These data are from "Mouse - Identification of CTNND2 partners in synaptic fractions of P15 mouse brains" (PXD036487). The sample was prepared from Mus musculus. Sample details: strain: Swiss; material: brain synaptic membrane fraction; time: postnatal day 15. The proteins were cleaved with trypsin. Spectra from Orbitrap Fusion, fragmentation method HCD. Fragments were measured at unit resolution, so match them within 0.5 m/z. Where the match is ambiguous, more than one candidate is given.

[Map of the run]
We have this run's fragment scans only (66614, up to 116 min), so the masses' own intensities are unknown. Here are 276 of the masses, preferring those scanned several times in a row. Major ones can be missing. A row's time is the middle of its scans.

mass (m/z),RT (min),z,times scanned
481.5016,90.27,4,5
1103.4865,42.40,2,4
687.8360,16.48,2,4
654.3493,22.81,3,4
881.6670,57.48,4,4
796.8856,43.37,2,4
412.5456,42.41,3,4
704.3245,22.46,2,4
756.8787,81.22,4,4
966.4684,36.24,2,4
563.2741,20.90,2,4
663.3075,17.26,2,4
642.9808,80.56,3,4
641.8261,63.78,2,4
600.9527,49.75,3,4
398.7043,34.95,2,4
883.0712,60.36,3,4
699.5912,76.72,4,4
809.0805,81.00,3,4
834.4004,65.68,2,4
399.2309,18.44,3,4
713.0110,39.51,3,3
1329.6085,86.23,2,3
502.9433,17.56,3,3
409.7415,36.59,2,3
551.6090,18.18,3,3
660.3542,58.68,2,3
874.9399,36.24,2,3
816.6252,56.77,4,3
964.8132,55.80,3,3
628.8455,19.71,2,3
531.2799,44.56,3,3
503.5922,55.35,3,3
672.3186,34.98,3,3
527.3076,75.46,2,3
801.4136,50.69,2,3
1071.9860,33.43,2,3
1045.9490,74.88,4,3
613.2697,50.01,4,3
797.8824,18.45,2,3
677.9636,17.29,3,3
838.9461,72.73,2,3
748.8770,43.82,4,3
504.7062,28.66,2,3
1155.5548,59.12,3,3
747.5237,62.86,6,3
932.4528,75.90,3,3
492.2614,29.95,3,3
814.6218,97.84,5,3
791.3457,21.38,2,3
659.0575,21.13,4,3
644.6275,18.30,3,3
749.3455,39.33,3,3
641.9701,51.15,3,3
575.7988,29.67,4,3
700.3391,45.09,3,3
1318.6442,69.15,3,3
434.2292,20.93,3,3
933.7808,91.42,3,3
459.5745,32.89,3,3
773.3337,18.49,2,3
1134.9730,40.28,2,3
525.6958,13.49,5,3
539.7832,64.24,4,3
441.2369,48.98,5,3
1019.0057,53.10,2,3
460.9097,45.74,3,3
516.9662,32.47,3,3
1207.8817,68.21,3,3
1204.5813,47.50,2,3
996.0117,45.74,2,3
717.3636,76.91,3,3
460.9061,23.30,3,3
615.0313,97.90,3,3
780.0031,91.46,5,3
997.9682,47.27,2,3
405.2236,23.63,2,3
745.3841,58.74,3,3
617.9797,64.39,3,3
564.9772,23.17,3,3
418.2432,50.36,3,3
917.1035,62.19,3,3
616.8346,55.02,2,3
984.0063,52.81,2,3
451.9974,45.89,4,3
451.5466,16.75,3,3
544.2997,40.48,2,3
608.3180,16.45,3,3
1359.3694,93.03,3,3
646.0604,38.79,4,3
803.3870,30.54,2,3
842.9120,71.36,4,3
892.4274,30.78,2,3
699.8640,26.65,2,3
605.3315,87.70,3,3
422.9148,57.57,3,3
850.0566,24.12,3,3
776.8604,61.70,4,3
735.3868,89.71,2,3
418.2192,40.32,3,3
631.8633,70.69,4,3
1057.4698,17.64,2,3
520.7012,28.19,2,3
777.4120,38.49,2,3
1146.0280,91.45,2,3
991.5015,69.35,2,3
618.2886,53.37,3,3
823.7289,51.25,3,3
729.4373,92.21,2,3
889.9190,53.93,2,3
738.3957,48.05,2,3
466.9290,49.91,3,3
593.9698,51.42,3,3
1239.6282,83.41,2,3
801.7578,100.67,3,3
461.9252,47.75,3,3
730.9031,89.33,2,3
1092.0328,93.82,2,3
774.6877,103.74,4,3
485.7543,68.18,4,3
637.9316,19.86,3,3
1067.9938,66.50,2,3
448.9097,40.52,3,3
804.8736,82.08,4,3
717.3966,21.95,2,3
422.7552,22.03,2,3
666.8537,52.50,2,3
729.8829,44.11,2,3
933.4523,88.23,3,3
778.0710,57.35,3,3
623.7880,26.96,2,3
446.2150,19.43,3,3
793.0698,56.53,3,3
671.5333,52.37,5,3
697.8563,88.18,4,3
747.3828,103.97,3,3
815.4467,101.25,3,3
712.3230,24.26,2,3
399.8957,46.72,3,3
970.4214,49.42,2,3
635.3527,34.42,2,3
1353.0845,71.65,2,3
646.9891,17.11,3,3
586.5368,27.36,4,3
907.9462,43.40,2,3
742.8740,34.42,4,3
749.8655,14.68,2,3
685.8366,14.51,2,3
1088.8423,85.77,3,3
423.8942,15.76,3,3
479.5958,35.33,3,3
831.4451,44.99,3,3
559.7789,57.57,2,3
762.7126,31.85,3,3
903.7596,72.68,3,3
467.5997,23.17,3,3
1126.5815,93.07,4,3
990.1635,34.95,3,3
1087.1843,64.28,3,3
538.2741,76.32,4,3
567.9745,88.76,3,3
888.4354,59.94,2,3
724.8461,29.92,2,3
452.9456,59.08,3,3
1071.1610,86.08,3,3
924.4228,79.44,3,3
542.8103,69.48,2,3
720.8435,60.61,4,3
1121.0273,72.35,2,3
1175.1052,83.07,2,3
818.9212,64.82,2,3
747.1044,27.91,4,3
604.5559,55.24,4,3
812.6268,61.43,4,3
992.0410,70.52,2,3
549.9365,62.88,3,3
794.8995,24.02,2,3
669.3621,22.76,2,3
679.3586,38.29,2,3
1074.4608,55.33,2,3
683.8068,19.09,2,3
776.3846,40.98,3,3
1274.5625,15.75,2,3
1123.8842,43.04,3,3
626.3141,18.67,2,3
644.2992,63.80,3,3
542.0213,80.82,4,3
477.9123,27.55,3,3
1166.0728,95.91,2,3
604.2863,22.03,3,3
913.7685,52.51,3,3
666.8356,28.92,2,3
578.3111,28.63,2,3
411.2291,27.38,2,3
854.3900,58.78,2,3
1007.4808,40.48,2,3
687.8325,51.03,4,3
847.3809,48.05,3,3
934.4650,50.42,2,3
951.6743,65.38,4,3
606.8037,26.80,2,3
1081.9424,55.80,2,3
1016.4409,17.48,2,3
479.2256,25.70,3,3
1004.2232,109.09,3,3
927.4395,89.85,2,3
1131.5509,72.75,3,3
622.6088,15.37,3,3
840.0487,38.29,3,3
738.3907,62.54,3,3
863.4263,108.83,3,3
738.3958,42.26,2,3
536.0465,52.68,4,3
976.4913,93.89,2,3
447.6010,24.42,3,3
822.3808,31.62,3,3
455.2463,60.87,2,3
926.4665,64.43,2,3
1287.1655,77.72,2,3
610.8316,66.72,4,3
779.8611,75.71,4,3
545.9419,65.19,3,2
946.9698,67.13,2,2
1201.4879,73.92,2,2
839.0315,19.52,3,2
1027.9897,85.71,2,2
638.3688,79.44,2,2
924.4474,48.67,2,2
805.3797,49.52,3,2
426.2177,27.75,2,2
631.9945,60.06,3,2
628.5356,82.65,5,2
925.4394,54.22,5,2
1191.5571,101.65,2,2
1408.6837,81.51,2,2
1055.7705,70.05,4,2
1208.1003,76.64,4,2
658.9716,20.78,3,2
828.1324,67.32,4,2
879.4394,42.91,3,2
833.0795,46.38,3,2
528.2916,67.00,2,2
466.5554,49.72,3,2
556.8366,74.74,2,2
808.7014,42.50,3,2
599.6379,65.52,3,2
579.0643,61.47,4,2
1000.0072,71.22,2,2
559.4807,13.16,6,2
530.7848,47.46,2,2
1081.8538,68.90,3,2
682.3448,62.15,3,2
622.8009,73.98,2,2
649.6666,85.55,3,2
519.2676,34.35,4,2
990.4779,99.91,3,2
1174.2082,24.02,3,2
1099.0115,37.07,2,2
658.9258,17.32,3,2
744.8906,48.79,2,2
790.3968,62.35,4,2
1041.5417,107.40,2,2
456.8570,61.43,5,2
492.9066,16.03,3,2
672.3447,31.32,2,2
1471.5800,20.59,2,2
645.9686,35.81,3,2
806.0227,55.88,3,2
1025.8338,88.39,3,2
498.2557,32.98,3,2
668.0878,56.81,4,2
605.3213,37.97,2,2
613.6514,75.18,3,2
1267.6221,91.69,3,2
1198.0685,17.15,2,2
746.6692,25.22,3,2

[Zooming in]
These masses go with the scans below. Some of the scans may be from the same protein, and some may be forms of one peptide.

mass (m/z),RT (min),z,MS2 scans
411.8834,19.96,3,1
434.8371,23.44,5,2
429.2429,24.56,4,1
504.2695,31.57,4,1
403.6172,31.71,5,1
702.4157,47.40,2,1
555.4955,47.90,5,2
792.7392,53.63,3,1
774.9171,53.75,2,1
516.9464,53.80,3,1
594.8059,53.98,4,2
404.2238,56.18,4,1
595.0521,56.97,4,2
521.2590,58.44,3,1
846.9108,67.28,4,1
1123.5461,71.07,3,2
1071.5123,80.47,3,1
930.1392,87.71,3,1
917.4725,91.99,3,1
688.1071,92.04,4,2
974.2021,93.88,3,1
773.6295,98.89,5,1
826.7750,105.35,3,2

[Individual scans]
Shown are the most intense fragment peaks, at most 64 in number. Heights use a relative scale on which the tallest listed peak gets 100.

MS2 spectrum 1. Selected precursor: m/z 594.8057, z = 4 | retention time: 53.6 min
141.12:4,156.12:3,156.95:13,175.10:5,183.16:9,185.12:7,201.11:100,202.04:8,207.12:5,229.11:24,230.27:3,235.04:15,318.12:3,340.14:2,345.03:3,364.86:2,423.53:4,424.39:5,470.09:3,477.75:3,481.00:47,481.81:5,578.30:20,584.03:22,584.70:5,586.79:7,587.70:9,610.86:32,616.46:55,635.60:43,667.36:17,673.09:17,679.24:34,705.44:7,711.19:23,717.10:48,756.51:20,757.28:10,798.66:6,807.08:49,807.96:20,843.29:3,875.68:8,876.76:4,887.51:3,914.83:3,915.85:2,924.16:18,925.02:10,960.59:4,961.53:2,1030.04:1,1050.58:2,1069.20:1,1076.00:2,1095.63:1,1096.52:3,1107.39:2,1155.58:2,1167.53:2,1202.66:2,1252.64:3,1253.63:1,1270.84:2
Peptide call: DLLSTPHTNGAPPDSGFLRPQR (secure)
Peak identities: y1 (175.10), a2 (201.11), b2 (229.11), y8(2+) (481.00), y16(3+) (584.03), y10(2+) (586.79), y17(3+) (616.46), y11(2+) (635.60), y19-H2O(3+) (673.09), y19(3+) (679.24), y20(3+) (717.10), y14(2+) (756.51), y15(2+) (807.08), y16(2+) (875.68), y17(2+) (924.16), y8 (960.59), y10-NH3 (1155.58), y11-NH3 (1252.64), y11-NH3 iso1 (1253.63)

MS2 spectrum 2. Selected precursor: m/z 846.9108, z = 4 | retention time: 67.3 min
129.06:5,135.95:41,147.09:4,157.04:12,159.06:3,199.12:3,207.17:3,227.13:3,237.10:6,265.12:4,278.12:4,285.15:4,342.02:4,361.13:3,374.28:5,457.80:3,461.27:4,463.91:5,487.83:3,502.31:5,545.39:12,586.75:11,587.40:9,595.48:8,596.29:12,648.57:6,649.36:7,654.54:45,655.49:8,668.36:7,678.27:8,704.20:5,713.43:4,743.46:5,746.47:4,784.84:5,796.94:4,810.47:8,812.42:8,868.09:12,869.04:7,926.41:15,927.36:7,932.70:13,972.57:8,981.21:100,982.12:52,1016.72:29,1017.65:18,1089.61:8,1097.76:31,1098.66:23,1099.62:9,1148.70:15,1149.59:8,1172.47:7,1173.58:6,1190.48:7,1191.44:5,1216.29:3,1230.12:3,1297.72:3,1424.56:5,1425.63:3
Peptide call: RTPM(+15.99)FYNYTYAPEDTEVLRPYSNVSNLK (secure)
Peak identities: imm Y (135.95), y1 (147.09), y3 (374.28), y4 (461.27), b7(2+) (463.91), b4 (502.31), b8(2+) (545.39), b9-H2O(2+) (586.75), b5 (649.36), y17(3+) (654.54), y7-H2O (743.46), y14(2+) (810.47), b6 (812.42), y15(2+) (868.09), b7 (926.41), b7 iso1 (927.36), y16(2+) (932.70), y17(2+) (981.21), y18(2+) (1016.72), y19(2+) (1097.76), y20(2+) (1148.70), b9-H2O (1172.47), b9 (1190.48), b9 iso1 (1191.44), y21(2+) (1230.12), b11 (1424.56), b11 iso1 (1425.63)

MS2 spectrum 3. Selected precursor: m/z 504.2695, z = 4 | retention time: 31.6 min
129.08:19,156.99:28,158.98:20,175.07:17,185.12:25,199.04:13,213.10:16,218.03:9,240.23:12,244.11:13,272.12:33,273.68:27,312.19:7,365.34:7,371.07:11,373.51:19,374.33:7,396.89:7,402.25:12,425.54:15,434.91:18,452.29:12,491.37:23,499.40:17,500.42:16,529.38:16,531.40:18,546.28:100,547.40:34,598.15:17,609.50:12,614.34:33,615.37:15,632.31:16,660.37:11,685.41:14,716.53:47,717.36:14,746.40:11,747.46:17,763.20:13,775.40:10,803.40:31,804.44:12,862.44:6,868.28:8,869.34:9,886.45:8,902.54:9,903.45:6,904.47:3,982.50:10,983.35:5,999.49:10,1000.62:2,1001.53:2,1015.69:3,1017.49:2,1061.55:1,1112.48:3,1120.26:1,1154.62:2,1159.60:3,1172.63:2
Peptide call: QDGRGTPSSLLVSAVPHHR (secure)
Peak identities: y1 (175.07), b2 (244.11), y4(2+) (273.68), y2 (312.19), y7(2+) (402.25), b9-H2O(2+) or y12(3+) (434.91), b10-H2O(2+) (491.37), y4 (546.28), y4 iso1 (547.40), b18(3+) (614.34), b14(2+) (685.41), y6 (716.53), y6 iso1 (717.36), y7 (803.40), y7 iso1 (804.44), b9-NH3 (869.34), b9 (886.45), y8 (902.54), y8 iso1 (903.45), b10-NH3 (982.50), b10-NH3 iso1 (983.35), b10 (999.49), b10 iso1 (1000.62), y9 (1015.69), b11 (1112.48)

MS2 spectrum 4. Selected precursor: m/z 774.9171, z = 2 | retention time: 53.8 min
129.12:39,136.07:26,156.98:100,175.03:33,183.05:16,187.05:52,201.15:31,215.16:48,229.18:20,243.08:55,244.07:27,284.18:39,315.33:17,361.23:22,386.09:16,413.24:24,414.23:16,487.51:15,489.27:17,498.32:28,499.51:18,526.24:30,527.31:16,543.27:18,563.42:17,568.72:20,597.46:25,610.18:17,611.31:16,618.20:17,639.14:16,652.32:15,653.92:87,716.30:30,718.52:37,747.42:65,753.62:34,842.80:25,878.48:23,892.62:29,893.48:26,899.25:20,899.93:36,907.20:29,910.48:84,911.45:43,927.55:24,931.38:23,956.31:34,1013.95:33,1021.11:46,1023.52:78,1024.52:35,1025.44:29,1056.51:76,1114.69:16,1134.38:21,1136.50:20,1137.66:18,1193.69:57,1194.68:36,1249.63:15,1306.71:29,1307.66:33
Peptide call: IELGLLYEEKGER (secure)
Peak identities: imm Y (136.07), y1-H2O (156.98), y1 (175.03), a2 (215.16), b2 (243.08), y3 (361.23), b4 (413.24), y4 (489.27), a5 (498.32), b5 (526.24), y9(2+) (568.72), y10(2+) (597.46), y5 (618.20), y11(2+) (653.92), y12(2+) (718.52), y6 (747.42), y7 (910.48), y7 iso1 (911.45), b8 (931.38), y8 (1023.52), y8 iso1 (1024.52), y9 (1136.50), y9 iso1 (1137.66), y10 (1193.69), y10 iso1 (1194.68), y11 (1306.71)

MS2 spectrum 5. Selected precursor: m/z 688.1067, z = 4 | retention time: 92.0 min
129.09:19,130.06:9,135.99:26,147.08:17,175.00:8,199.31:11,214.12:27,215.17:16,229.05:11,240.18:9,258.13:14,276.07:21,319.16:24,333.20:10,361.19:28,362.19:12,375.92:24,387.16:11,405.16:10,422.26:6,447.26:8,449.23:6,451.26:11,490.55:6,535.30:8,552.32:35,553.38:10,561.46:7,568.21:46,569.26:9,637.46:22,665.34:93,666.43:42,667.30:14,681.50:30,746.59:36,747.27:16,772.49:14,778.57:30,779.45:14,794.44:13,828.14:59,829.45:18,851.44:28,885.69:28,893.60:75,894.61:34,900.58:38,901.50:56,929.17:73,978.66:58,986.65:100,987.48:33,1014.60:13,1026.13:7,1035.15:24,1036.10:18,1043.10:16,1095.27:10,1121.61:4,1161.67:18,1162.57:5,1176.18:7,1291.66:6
Peptide call: FRTFLLDSDYERIELGLLYEEK (secure)
Peak identities: y1-H2O (129.09), imm Y (135.99), y1 (147.08), y2-H2O (258.13), y2 or a2 (276.07), b5(2+) (333.20), b3-H2O or y3-H2O (387.16), y3 or b3 (405.16), b7(2+) (447.26), b4-NH3 (535.30), b4 (552.32), b4 iso1 (553.38), y4 (568.21), y4 iso1 (569.26), a5 (637.46), b5 (665.34), b5 iso1 (666.43), y5 (681.50), y12(2+) (746.59), b12(2+) (772.49), b6 (778.57), b6 iso1 (779.45), y6 (794.44), y13(2+) (828.14), y7 (851.44), y14(2+) (885.69), b7 or b14(2+) (893.60), y15(2+) (929.17), b16(2+) (978.66), y16(2+) (986.65), b17-H2O(2+) (1026.13), b17(2+) (1035.15), y17(2+) (1043.10)

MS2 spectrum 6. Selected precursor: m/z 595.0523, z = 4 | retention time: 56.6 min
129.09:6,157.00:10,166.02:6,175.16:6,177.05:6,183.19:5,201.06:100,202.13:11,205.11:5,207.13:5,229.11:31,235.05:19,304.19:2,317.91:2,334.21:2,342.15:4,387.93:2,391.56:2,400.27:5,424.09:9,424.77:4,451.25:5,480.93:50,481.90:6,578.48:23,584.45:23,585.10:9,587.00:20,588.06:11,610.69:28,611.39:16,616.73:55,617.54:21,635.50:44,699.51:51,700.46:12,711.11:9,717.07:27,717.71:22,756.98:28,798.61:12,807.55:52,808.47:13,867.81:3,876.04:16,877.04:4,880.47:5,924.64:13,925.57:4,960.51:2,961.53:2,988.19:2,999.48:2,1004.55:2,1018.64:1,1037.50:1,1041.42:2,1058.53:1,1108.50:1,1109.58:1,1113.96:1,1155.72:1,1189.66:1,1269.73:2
Compared with scan 1, this peptide measures about 0.99 Da heavier. Shared peaks include that scan's y11(2+), y14(2+), y15(2+), y16(2+), y16(3+), y17(2+), y17(3+) and y20(3+).
Peptide call: DLLSTPHTN(+0.98)GAPPDSGFLRPQR (probable)
Peak identities: y1-H2O (157.00), y1 (175.16), a2 (201.06), b2 (229.11), b3 (342.15), y3 (400.27), y11(3+) (424.09), y8(2+) (480.93), y16(3+) (584.45), y10(2+) (587.00), y17(3+) (616.73), y11(2+) (635.50), y13(2+) (699.51), y20(3+) (717.07), y14(2+) (756.98), y15-H2O(2+) or y6-H2O (798.61), y15(2+) (807.55), y16(2+) (876.04), y17(2+) (924.64), b10 (1037.50), b11 (1108.50), y11 (1269.73)

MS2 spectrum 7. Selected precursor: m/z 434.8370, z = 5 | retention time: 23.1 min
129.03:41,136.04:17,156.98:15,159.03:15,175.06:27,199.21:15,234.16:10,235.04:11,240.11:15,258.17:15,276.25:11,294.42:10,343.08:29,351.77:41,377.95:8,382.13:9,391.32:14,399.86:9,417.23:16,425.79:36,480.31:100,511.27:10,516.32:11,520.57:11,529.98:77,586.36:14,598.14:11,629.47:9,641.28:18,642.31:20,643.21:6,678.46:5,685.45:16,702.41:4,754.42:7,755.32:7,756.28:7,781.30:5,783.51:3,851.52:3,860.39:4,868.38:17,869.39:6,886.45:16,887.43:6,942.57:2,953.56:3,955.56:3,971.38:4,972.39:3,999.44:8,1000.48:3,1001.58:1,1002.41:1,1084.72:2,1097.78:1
Relative to scan 3, the neutral mass is about 156.10 Da heavier. The peaks in common include that scan's b9, b10 and y1. Shifted by that mass, divided by the ion's charge: scan 3's y4 to 702.41 (y5 here), y4(2+) to 351.77 (y5(2+) here), y7(2+) to 480.31 (y8(2+) here).
Peptide call: QDGRGTPSSLLVSAVPHHRR (secure)
Peak identities: y1 (175.06), y5(2+) (351.77), y10(3+) or b8-H2O(2+) (391.32), y8(2+) (480.31), y9(2+) (529.98), y10(2+) (586.36), b6-NH3 or b12-NH3(2+) (598.14), b13-NH3(2+) or b13-H2O(2+) (641.28), b14(2+) or y5-NH3 (685.45), y5 (702.41), b8-H2O (781.30), b9-H2O (868.38), b9 (886.45), b9 iso1 (887.43), y8-NH3 (942.57), b10 (999.44), b10 iso1 (1000.48)

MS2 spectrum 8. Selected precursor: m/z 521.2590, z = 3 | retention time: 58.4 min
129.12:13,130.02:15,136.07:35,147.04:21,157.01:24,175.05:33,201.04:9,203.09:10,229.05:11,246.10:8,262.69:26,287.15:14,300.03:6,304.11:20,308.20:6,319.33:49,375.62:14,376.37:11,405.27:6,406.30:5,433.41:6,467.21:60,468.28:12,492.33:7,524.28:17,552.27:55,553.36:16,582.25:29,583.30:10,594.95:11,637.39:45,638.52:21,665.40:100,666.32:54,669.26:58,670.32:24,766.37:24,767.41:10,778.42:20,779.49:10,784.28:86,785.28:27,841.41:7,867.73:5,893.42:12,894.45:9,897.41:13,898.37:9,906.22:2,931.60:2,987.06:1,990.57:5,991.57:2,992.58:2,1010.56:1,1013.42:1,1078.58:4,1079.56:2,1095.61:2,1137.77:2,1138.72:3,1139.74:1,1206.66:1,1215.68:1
Relative to scan 5, the neutral mass is about 1187.64 Da lighter. The peaks in common include scan 5's b4, b5 and b6.
Peptide call: FRTFLLDSDYER (secure)
Peak identities: imm Y (136.07), y1-H2O (157.01), y1 (175.05), b3(2+) (203.09), b2-NH3 or y2-NH3 (287.15), y2 or b2 (304.11), b3 (405.27), y3 (467.21), y3 iso1 (468.28), a4 (524.28), b4 (552.27), b4 iso1 (553.36), y4 (582.25), y4 iso1 (583.30), a5 (637.39), b5 (665.40), b5 iso1 (666.32), y5 (669.26), y5 iso1 (670.32), b6 (778.42), b6 iso1 (779.49), y6 (784.28), y6 iso1 (785.28), b7 (893.42), b7 iso1 (894.45), y7 (897.41), y7 iso1 (898.37), y8 (1010.56), b9-NH3 (1078.58), b9-NH3 iso1 (1079.56), b9 (1095.61)

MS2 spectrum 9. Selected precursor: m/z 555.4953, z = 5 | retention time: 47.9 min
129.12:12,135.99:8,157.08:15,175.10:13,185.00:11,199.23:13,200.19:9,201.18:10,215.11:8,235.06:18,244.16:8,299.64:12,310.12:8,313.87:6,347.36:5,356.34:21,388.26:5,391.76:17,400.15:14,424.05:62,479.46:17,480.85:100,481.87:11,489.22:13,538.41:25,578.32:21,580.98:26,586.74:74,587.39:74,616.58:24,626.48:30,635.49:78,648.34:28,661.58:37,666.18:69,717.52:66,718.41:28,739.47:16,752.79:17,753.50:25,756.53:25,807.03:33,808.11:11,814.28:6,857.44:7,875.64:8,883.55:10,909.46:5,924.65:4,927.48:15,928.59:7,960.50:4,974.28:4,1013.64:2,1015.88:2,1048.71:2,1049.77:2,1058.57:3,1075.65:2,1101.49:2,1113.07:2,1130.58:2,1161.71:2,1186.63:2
Relative to scan 1, this peptide measures about 397.25 Da heavier. Shared peaks include scan 1's y8, y8(2+), y10(2+), y11(2+), y14(2+), y15(2+), y16(2+) and y17(3+). Shifted by that mass: scan 1's b2 to 626.48 (b6 here).
Peptide call: LAGRDLLSTPHTNGAPPDSGFLRPQR (secure)
Peak identities: a2 or y1-H2O (157.08), y1 (175.10), b2 (185.00), b6(2+) (313.87), y3 (400.15), y8(2+) (480.85), y10(2+) (586.74), y17(3+) (616.58), b6 (626.48), y11(2+) (635.49), b14(2+) (717.52), b7 (739.47), b15(2+) (752.79), y14(2+) (756.53), y15(2+) (807.03), y16(2+) (875.64), b9-H2O (909.46), b9 (927.48), b9 iso1 (928.59), y8 (960.50), y9-NH3 (1058.57), y9 (1075.65), b11 (1161.71)

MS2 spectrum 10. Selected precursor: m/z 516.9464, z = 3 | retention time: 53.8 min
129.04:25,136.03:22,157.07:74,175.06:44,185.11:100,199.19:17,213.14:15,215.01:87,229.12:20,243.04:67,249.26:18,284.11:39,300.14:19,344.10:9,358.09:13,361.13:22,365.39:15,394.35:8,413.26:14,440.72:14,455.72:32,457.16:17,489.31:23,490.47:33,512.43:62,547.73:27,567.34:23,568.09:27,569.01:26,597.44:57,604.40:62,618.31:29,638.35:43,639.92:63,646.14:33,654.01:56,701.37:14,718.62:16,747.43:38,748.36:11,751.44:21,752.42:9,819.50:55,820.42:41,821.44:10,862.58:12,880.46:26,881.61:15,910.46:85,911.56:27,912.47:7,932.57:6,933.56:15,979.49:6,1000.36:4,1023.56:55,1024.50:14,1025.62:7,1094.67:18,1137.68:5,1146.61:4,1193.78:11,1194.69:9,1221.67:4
Same neutral mass as scan 4, in a different charge state and at about the same time. Recurring here: that scan's y5, y6, y7, y8, y10, y10(2+), y11(2+) and y12(2+).
Peptide call: IELGLLYEEKGER (secure)
Peak identities: imm Y (136.03), y1-H2O (157.07), y1 (175.06), a2 (215.01), b2 (243.04), y3-NH3 (344.10), y3 (361.13), y6-H2O(2+) (365.39), b4 (413.26), y7(2+) (455.72), y4 (489.31), y8(2+) (512.43), y10(2+) (597.44), y5 (618.31), y11(2+) (654.01), y12(2+) (718.62), y6 (747.43), y6 iso1 (748.36), y7 (910.46), y7 iso1 (911.56), y8 (1023.56), y8 iso1 (1024.50), y10 (1193.78), y10 iso1 (1194.69)

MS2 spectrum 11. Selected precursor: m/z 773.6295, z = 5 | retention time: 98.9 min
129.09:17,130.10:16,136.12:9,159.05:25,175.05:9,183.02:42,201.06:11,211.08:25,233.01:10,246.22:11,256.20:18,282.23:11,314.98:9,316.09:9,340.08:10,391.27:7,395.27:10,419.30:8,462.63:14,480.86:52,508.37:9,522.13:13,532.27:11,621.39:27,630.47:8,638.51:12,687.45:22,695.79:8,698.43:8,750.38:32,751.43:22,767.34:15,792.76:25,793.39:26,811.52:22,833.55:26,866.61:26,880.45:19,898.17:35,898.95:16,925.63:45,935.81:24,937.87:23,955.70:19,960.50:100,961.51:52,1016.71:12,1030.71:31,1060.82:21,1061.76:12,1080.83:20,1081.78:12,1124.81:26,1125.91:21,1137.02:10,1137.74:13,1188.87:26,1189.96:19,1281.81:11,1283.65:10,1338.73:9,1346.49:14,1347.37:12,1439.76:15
Peptide call: AALYIIGDKAQLKGVRPDPLQQWELVPIEVFEAR as its M+1 isotope (secure)
Peak identities: imm Y (136.12), imm W (159.05), y1 (175.05), y2 (246.22), b3 (256.20), a4 (391.27), b4 (419.30), y8(2+) (480.86), y4 (522.13), b5 (532.27), y5 (621.39), y6 (750.38), b17(2+) (898.17), b25(3+) (935.81), b18(2+) (955.70), y8 (960.50), y8 iso1 (961.51), b10 (1016.71), b20(2+) (1060.82), b21(2+) (1124.81), b22(2+) (1188.87), b23(2+) (1281.81), y11-H2O (1283.65), b24(2+) (1346.49)

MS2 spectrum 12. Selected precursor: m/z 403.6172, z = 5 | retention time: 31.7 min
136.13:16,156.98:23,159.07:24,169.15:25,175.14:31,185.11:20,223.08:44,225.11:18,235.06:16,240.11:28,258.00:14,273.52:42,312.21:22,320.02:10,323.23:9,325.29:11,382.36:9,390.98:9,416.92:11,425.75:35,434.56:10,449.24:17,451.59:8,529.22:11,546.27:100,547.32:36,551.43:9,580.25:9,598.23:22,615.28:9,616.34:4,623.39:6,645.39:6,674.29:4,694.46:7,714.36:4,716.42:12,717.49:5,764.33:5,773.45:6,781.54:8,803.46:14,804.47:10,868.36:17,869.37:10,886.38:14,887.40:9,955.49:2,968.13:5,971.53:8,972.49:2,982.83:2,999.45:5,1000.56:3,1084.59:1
Same neutral mass as scan 3, at another charge and at about the same time. Recurring here: that scan's b9, b10, y1, y2, y4, y4(2+), y6 and y7.
Peptide call: QDGRGTPSSLLVSAVPHHR (secure)
Peak identities: y1 (175.14), y3(2+) (225.11), y4(2+) (273.52), y2 (312.21), y5(2+) (323.23), y3 (449.24), y4-NH3 (529.22), y4 (546.27), y4 iso1 (547.32), b6 (615.28), b6 iso1 (616.34), y5 (645.39), b7-H2O (694.46), y6 (716.42), y6 iso1 (717.49), y7 (803.46), b9 (886.38), b9 iso1 (887.40), a10 (971.53), b10 (999.45), b10 iso1 (1000.56)

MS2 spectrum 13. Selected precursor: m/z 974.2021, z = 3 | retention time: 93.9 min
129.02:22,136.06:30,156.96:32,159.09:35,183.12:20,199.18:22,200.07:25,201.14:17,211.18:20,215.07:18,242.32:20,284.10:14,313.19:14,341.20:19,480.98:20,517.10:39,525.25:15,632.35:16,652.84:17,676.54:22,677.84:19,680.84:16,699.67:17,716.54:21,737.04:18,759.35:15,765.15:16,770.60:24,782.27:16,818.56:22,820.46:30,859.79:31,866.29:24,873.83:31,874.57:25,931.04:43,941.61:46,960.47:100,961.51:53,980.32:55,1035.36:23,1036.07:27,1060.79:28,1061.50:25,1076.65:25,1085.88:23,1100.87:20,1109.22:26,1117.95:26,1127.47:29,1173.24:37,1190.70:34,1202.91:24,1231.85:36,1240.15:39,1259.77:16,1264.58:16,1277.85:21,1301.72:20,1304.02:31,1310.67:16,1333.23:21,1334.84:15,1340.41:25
Peptide call: AQLKGVRPDPLQQWELVPIEVFEAR as its M+2 isotope (uncertain) or AQLKGVRPDPLQ(+0.98)QWELVPIEVFEAR as its M+1 isotope (outside chance)
Deamidation and a 13C precursor both add about 1 Da.
Peak identities (top candidate): y1-H2O or b3(2+) (156.96), imm W (159.09), b2-NH3 (183.12), b2 (200.07), b3 (313.19), y8(2+) (480.98), b12(2+) (652.84), b13(2+) (716.54), b15(2+) (873.83), y8 (960.47), y8 iso1 (961.51), b17(2+) (980.32), y17(2+) (1035.36), y21(2+) (1240.15), y11 (1301.72), y22(2+) (1304.02)

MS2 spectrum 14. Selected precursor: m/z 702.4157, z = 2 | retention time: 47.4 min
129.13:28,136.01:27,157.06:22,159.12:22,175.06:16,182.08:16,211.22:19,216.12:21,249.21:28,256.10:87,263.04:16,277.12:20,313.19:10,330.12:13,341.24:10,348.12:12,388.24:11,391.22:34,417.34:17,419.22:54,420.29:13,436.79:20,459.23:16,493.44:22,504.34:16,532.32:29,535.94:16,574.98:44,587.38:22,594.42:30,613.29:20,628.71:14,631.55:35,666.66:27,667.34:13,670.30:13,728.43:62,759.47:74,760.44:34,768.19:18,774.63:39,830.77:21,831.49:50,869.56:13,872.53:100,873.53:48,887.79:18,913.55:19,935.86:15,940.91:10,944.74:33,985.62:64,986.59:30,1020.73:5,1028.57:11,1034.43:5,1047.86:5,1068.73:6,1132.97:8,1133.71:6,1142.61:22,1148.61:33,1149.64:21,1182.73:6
Peptide call: AALYIIGDKAQLK (secure)
Peak identities: y1-H2O (129.13), imm Y (136.01), b3 (256.10), y3 (388.24), a4 (391.22), b4 (419.22), b4 iso1 (420.29), y8(2+) (436.79), y4 (459.23), y9(2+) (493.44), a5 (504.34), b5 (532.32), y10(2+) (574.98), y5 (587.38), y11(2+) (631.55), y7 (759.47), y7 iso1 (760.44), y8 (872.53), y8 iso1 (873.53), y9 (985.62), y9 iso1 (986.59), y10 (1148.61), y10 iso1 (1149.64)

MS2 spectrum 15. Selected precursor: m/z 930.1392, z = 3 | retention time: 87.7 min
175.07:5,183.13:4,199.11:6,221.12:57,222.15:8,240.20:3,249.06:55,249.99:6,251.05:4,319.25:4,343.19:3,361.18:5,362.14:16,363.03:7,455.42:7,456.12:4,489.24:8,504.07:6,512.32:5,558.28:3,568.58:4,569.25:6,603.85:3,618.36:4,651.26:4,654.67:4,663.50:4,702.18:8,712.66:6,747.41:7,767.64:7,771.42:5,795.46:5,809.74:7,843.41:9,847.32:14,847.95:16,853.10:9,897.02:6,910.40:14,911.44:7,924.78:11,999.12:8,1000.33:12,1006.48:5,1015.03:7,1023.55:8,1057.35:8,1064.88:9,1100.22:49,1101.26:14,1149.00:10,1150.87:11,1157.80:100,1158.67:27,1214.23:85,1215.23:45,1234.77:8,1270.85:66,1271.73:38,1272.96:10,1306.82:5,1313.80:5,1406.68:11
Compared with scan 4, the neutral mass is about 1239.58 Da heavier. The peaks in common include that scan's y1, y3, y4, y5, y6, y7, y8 and y11.
Peptide call: TFLLDSDYERIELGLLYEEKGER (secure)
Peak identities: y1 (175.07), a2 (221.12), b2 (249.06), y3-H2O (343.19), y3 (361.18), b3 (362.14), y4 (489.24), y8(2+) (512.32), y5 (618.36), y6 (747.41), y14(2+) (853.10), y7 (910.40), y7 iso1 (911.44), y16(2+) (999.12), y8-NH3 (1006.48), y8 (1023.55), y18(2+) (1100.22), y19-NH3(2+) or y19-H2O(2+) (1149.00), b19(2+) (1150.87), y19(2+) (1157.80), y20(2+) (1214.23), y21(2+) (1270.85), y11 (1306.82)

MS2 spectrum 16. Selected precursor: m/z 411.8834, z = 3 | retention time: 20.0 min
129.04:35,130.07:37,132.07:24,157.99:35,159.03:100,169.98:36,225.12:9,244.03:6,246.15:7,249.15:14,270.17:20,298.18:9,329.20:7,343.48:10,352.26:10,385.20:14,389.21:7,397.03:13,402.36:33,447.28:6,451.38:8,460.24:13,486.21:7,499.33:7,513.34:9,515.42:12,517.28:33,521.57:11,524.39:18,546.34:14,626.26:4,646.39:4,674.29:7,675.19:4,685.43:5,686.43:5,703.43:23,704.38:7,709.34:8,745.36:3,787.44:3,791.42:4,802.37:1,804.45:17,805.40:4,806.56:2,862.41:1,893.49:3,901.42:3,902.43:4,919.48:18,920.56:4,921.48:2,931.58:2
Peptide call: WKDTWDRVK (secure)
Peak identities: y1-H2O (129.04), y1-NH3 (130.07), b2(2+) (157.99), imm W (159.03), y2 (246.15), b2-NH3 (298.18), y5(2+) (352.26), y3-NH3 (385.20), y3 (402.36), y7-H2O(2+) (451.38), y7(2+) (460.24), y4-H2O (499.33), b4-H2O (513.34), y8-H2O(2+) (515.42), y4 (517.28), y8(2+) (524.39), y5-H2O (685.43), y5-NH3 (686.43), y5 (703.43), y5 iso1 (704.38), y6-NH3 (787.44), y6 (804.45), y6 iso1 (805.40), y7-H2O (901.42), y7-NH3 (902.43), y7 (919.48), y7 iso1 (920.56)

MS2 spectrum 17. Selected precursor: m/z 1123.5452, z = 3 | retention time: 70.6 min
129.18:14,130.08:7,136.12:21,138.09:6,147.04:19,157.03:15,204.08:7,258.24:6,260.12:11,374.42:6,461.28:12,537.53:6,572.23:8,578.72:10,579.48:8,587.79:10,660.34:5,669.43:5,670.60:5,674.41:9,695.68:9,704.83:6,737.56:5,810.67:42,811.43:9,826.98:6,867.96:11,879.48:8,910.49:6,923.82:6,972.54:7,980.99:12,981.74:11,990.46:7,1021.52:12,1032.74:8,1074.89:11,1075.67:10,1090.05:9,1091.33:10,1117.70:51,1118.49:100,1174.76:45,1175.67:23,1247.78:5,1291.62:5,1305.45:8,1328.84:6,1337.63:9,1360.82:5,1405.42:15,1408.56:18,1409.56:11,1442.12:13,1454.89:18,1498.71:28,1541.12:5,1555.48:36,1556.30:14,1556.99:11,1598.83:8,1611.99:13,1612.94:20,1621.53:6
Relative to scan 2, this peptide measures about 16.00 Da lighter. The peaks in common include scan 2's y1, y4, y14(2+), y15(2+) and y17(2+). Shifted by that mass: scan 2's b7 to 910.49, b11 to 1408.56.
Peptide call: RTPMFYNYTYAPEDTEVLRPYSNVSNLK (secure)
Peak identities: imm Y (136.12), y1 (147.04), b2 (258.24), y2 (260.12), y4 (461.28), b9(2+) (587.79), b10(2+) (669.43), y6 (674.41), b11(2+) (704.83), y14(2+) (810.67), y15(2+) (867.96), b7 (910.49), y17(2+) (980.99), b16(2+) (990.46), y9 (1021.52), b27(3+) (1074.89), parent-H2O(3+) (1117.70), b19(2+) (1174.76), b10 (1337.63), b23(2+) (1405.42), b11 (1408.56), b11 iso1 (1409.56), y24(2+) (1442.12), b24(2+) (1454.89), b26(2+) (1555.48), b27(2+) (1611.99)

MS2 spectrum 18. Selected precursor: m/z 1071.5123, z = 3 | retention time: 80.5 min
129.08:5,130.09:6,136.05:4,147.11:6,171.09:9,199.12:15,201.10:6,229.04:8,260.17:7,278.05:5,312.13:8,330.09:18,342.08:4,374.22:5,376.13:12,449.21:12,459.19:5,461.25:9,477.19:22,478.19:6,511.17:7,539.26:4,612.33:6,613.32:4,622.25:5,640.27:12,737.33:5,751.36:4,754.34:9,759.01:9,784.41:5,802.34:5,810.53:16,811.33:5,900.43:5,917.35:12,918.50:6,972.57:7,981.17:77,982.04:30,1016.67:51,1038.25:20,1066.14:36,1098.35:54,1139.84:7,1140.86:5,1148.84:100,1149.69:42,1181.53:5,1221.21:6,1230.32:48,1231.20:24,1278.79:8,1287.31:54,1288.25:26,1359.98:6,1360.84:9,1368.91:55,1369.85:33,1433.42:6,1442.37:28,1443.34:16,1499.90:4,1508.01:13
Compared with scan 17, this peptide measures about 156.10 Da lighter. Shared peaks include that scan's y1, y2, y4, y14(2+), y17(2+) and y24(2+). Shifted by that mass: that scan's b7 to 754.34 (b6 here), b10 to 1181.53 (b9 here).
Peptide call: TPMFYNYTYAPEDTEVLRPYSNVSNLK (secure)
Peak identities: y1-H2O (129.08), y1-NH3 (130.09), imm Y (136.05), y1 (147.11), a2 (171.09), b2 (199.12), y2 (260.17), b3-H2O (312.13), b3 (330.09), y3 (374.22), a4 (449.21), y4 (461.25), b4 (477.19), b4 iso1 (478.19), y9(2+) (511.17), a5 (612.33), b5-H2O (622.25), b5 (640.27), b6-NH3 (737.33), b6 (754.34), y14(2+) (810.53), b7-NH3 (900.43), b7 (917.35), b7 iso1 (918.50), y17(2+) (981.17), y18(2+) (1016.67), y26(3+) (1038.25), y19(2+) (1098.35), y20(2+) (1148.84), b9 (1181.53), y21-H2O(2+) (1221.21), y21(2+) (1230.32), y22(2+) (1287.31), y23(2+) (1368.91), y24(2+) (1442.37), y25(2+) (1508.01)

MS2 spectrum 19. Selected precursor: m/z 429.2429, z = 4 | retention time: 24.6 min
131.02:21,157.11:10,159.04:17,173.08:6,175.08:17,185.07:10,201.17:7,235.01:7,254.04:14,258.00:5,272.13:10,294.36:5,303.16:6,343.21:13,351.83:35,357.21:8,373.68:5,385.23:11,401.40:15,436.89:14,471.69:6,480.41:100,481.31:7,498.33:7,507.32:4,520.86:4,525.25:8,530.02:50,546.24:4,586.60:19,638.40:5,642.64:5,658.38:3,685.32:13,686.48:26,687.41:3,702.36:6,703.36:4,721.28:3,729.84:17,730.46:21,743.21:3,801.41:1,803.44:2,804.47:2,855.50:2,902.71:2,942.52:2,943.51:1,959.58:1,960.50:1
Relative to scan 7, the neutral mass is about 456.21 Da lighter. Shared peaks include that scan's y1, y5, y5(2+), y8(2+), y9(2+) and y10(2+).
Peptide call: GTPSSLLVSAVPHHRR (secure)
Peak identities: a2 (131.02), y1-H2O (157.11), b2 (159.04), y1 (175.08), b6(2+) (272.13), y4(2+) (303.16), b4 (343.21), y5(2+) (351.83), y6(2+) (401.40), y7(2+) (436.89), y8(2+) (480.41), y9-H2O(2+) (520.86), b6-H2O (525.25), y9(2+) (530.02), b12-H2O(2+) (546.24), y10(2+) (586.60), b7-H2O (638.40), y5-NH3 (685.32), y12(2+) (686.48), y5 (702.36), y5 iso1 (703.36), y13(2+) (729.84), y6 (801.41), y8 (959.58)

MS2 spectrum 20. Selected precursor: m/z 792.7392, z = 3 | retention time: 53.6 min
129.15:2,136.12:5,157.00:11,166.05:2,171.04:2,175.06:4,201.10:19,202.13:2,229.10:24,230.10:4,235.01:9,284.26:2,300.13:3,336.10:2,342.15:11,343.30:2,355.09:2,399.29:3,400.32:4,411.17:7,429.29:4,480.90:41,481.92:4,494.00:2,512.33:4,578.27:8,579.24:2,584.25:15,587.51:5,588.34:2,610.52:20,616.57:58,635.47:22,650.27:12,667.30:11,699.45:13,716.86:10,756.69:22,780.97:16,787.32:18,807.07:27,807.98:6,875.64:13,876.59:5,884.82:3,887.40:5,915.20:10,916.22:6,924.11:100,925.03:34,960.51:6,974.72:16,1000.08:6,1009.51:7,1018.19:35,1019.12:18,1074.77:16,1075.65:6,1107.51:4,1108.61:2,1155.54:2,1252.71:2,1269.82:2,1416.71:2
Same neutral mass as scan 1, at another charge and at about the same time. Shared peaks include scan 1's y11(2+), y14(2+), y15(2+), y16(2+), y16(3+), y17(2+), y17(3+) and y20(3+).
Peptide call: DLLSTPHTNGAPPDSGFLRPQR (secure)
Peak identities: y1-H2O (157.00), y1 (175.06), a2 (201.10), b2 (229.10), b3 (342.15), y3 (400.32), b4-H2O (411.17), b4 (429.29), y8(2+) (480.90), b5-H2O (512.33), y16(3+) (584.25), y17(3+) (616.57), y11(2+) (635.47), y18(3+) (650.27), y13(2+) (699.45), y20(3+) (716.86), y14(2+) (756.69), b16(2+) (780.97), y15(2+) (807.07), y16(2+) (875.64), y17-H2O(2+) (915.20), y17(2+) (924.11), y8 (960.51), y18(2+) (974.72), y19(2+) (1018.19), y20(2+) (1074.77), b11 (1107.51), b11 iso1 (1108.61), y10-NH3 (1155.54), y11 (1269.82), b14 (1416.71)

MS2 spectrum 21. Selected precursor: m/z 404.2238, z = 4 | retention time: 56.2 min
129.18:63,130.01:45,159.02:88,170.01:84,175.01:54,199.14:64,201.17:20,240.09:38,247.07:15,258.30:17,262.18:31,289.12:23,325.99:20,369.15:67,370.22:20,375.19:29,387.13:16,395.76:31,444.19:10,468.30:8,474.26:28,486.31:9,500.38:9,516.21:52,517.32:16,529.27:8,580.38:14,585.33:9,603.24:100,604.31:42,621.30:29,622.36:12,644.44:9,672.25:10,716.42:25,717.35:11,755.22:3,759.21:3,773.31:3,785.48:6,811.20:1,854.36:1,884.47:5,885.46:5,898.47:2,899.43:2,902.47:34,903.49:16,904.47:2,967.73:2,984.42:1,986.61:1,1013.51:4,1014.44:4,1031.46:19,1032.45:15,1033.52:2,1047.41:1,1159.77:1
Peptide call: LLVEKEWLSFGHR (secure)
Peak identities: imm W (159.02), y1 (175.01), a2 (199.14), y3 (369.15), y3 iso1 (370.22), y9(3+) (387.13), y4 (516.21), y4 iso1 (517.32), y9(2+) (580.38), y5-H2O (585.33), y5 (603.24), y5 iso1 (604.31), y6 (716.42), y6 iso1 (717.35), y7-H2O (884.47), b7 (898.47), y7 (902.47), y7 iso1 (903.49), y8-H2O (1013.51), y8 (1031.46), y8 iso1 (1032.45)

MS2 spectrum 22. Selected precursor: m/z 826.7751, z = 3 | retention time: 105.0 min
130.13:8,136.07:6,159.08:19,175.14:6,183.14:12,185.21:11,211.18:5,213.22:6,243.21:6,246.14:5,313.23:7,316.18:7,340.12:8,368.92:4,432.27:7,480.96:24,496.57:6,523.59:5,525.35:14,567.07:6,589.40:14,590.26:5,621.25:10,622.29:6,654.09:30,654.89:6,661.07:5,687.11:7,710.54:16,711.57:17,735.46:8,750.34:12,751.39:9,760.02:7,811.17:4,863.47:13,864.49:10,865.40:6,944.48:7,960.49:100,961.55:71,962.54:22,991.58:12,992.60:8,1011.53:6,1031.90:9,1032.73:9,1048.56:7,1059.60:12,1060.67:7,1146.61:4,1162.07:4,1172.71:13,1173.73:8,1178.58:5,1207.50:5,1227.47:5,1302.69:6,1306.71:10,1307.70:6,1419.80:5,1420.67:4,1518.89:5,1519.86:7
Peptide call: GVRPDPLQQWELVPIEVFEAR (secure)
Peak identities: imm W (159.08), y1 (175.14), y2 (246.14), b3 (313.23), y8(2+) (480.96), b5 (525.35), b10(2+) (589.40), y5 (621.25), b11(2+) (654.09), b12(2+) (710.54), b7 (735.46), y6 (750.34), b13(2+) (760.02), y7 or b8 (863.47), y8 (960.49), y8 iso1 (961.55), b9 (991.58), b9 iso1 (992.60), y9 (1059.60), y9 iso1 (1060.67), y10 (1172.71), y10 iso1 (1173.73), b11 (1306.71), b11 iso1 (1307.70), b12 (1419.80), b12 iso1 (1420.67), b13 (1518.89)

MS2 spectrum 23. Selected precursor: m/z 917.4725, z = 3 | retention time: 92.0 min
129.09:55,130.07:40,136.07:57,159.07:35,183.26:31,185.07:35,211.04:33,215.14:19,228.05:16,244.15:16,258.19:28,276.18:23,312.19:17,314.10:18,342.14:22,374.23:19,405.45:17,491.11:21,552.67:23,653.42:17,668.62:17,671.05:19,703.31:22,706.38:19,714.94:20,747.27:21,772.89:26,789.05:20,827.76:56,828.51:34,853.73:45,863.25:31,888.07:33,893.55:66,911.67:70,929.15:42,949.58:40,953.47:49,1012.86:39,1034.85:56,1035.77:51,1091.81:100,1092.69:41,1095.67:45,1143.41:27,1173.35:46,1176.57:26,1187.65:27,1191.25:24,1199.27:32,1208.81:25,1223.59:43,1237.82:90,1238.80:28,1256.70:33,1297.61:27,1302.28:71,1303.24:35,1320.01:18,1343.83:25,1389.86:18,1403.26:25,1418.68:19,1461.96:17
Peptide call: FRTFLLDSDYERIELGLLYEEK as its M+1 isotope (secure)
Peak identities: y1-H2O (129.09), imm Y (136.07), y2-H2O (258.19), y2 (276.18), b3 or y3 (405.45), b8(2+) (491.11), y13(2+) (827.76), b7 or b14(2+) (893.55), y15(2+) (929.15), b17(2+) (1034.85), b18(2+) (1091.81), b9 (1095.67), y19(2+) or b19(2+) (1173.35), y20(2+) (1223.59), b20(2+) (1237.82)

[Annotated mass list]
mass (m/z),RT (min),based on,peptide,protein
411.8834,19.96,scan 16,WKDTWDRVK,Sbf1
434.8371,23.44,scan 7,QDGRGTPSSLLVSAVPHHRR,Sbf1
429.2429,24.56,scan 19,GTPSSLLVSAVPHHRR,Sbf1
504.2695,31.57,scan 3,QDGRGTPSSLLVSAVPHHR,Sbf1
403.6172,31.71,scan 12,QDGRGTPSSLLVSAVPHHR,Sbf1
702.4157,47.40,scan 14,AALYIIGDKAQLK,Sbf1
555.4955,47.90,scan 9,LAGRDLLSTPHTNGAPPDSGFLRPQR,Sbf1
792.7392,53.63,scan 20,DLLSTPHTNGAPPDSGFLRPQR,Sbf1
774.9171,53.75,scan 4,IELGLLYEEKGER,Sbf1
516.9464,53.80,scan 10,IELGLLYEEKGER,Sbf1
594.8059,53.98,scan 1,DLLSTPHTNGAPPDSGFLRPQR,Sbf1
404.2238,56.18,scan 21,LLVEKEWLSFGHR,Sbf1
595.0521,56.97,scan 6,DLLSTPHTN(+0.98)GAPPDSGFLRPQR,Sbf1
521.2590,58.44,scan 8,FRTFLLDSDYER,Sbf1
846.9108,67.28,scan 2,RTPM(+15.99)FYNYTYAPEDTEVLRPYSNVSNLK,Sbf1
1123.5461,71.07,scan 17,RTPMFYNYTYAPEDTEVLRPYSNVSNLK,Sbf1
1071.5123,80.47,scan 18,TPMFYNYTYAPEDTEVLRPYSNVSNLK,Sbf1
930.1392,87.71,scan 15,TFLLDSDYERIELGLLYEEKGER,Sbf1
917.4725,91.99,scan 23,FRTFLLDSDYERIELGLLYEEK as its M+1 isotope,Sbf1
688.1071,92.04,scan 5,FRTFLLDSDYERIELGLLYEEK,Sbf1
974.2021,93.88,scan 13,AQLKGVRPDPLQQWELVPIEVFEAR as its M+2 isotope (only a guess),"Sbf1, if the peptide is right"
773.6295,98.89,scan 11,AALYIIGDKAQLKGVRPDPLQQWELVPIEVFEAR as its M+1 isotope,Sbf1
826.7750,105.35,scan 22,GVRPDPLQQWELVPIEVFEAR,Sbf1

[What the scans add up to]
- Scans 1, 2, 3, 4, 5, 6, 7, 8, 9, 10, 11, 12, 14, 15, 16, 17, 18, 19, 20, 21, 22 and 23: 16 peptides of Myotubularin-related protein 5 (Sbf1, Q6ZPE2). These scans cover residues 1298-1357, 1451-1463, 1520-1544, 1563-1590, 1671-1679 and 1688-1707 of its 1867 residues. Scan 13 may belong here too.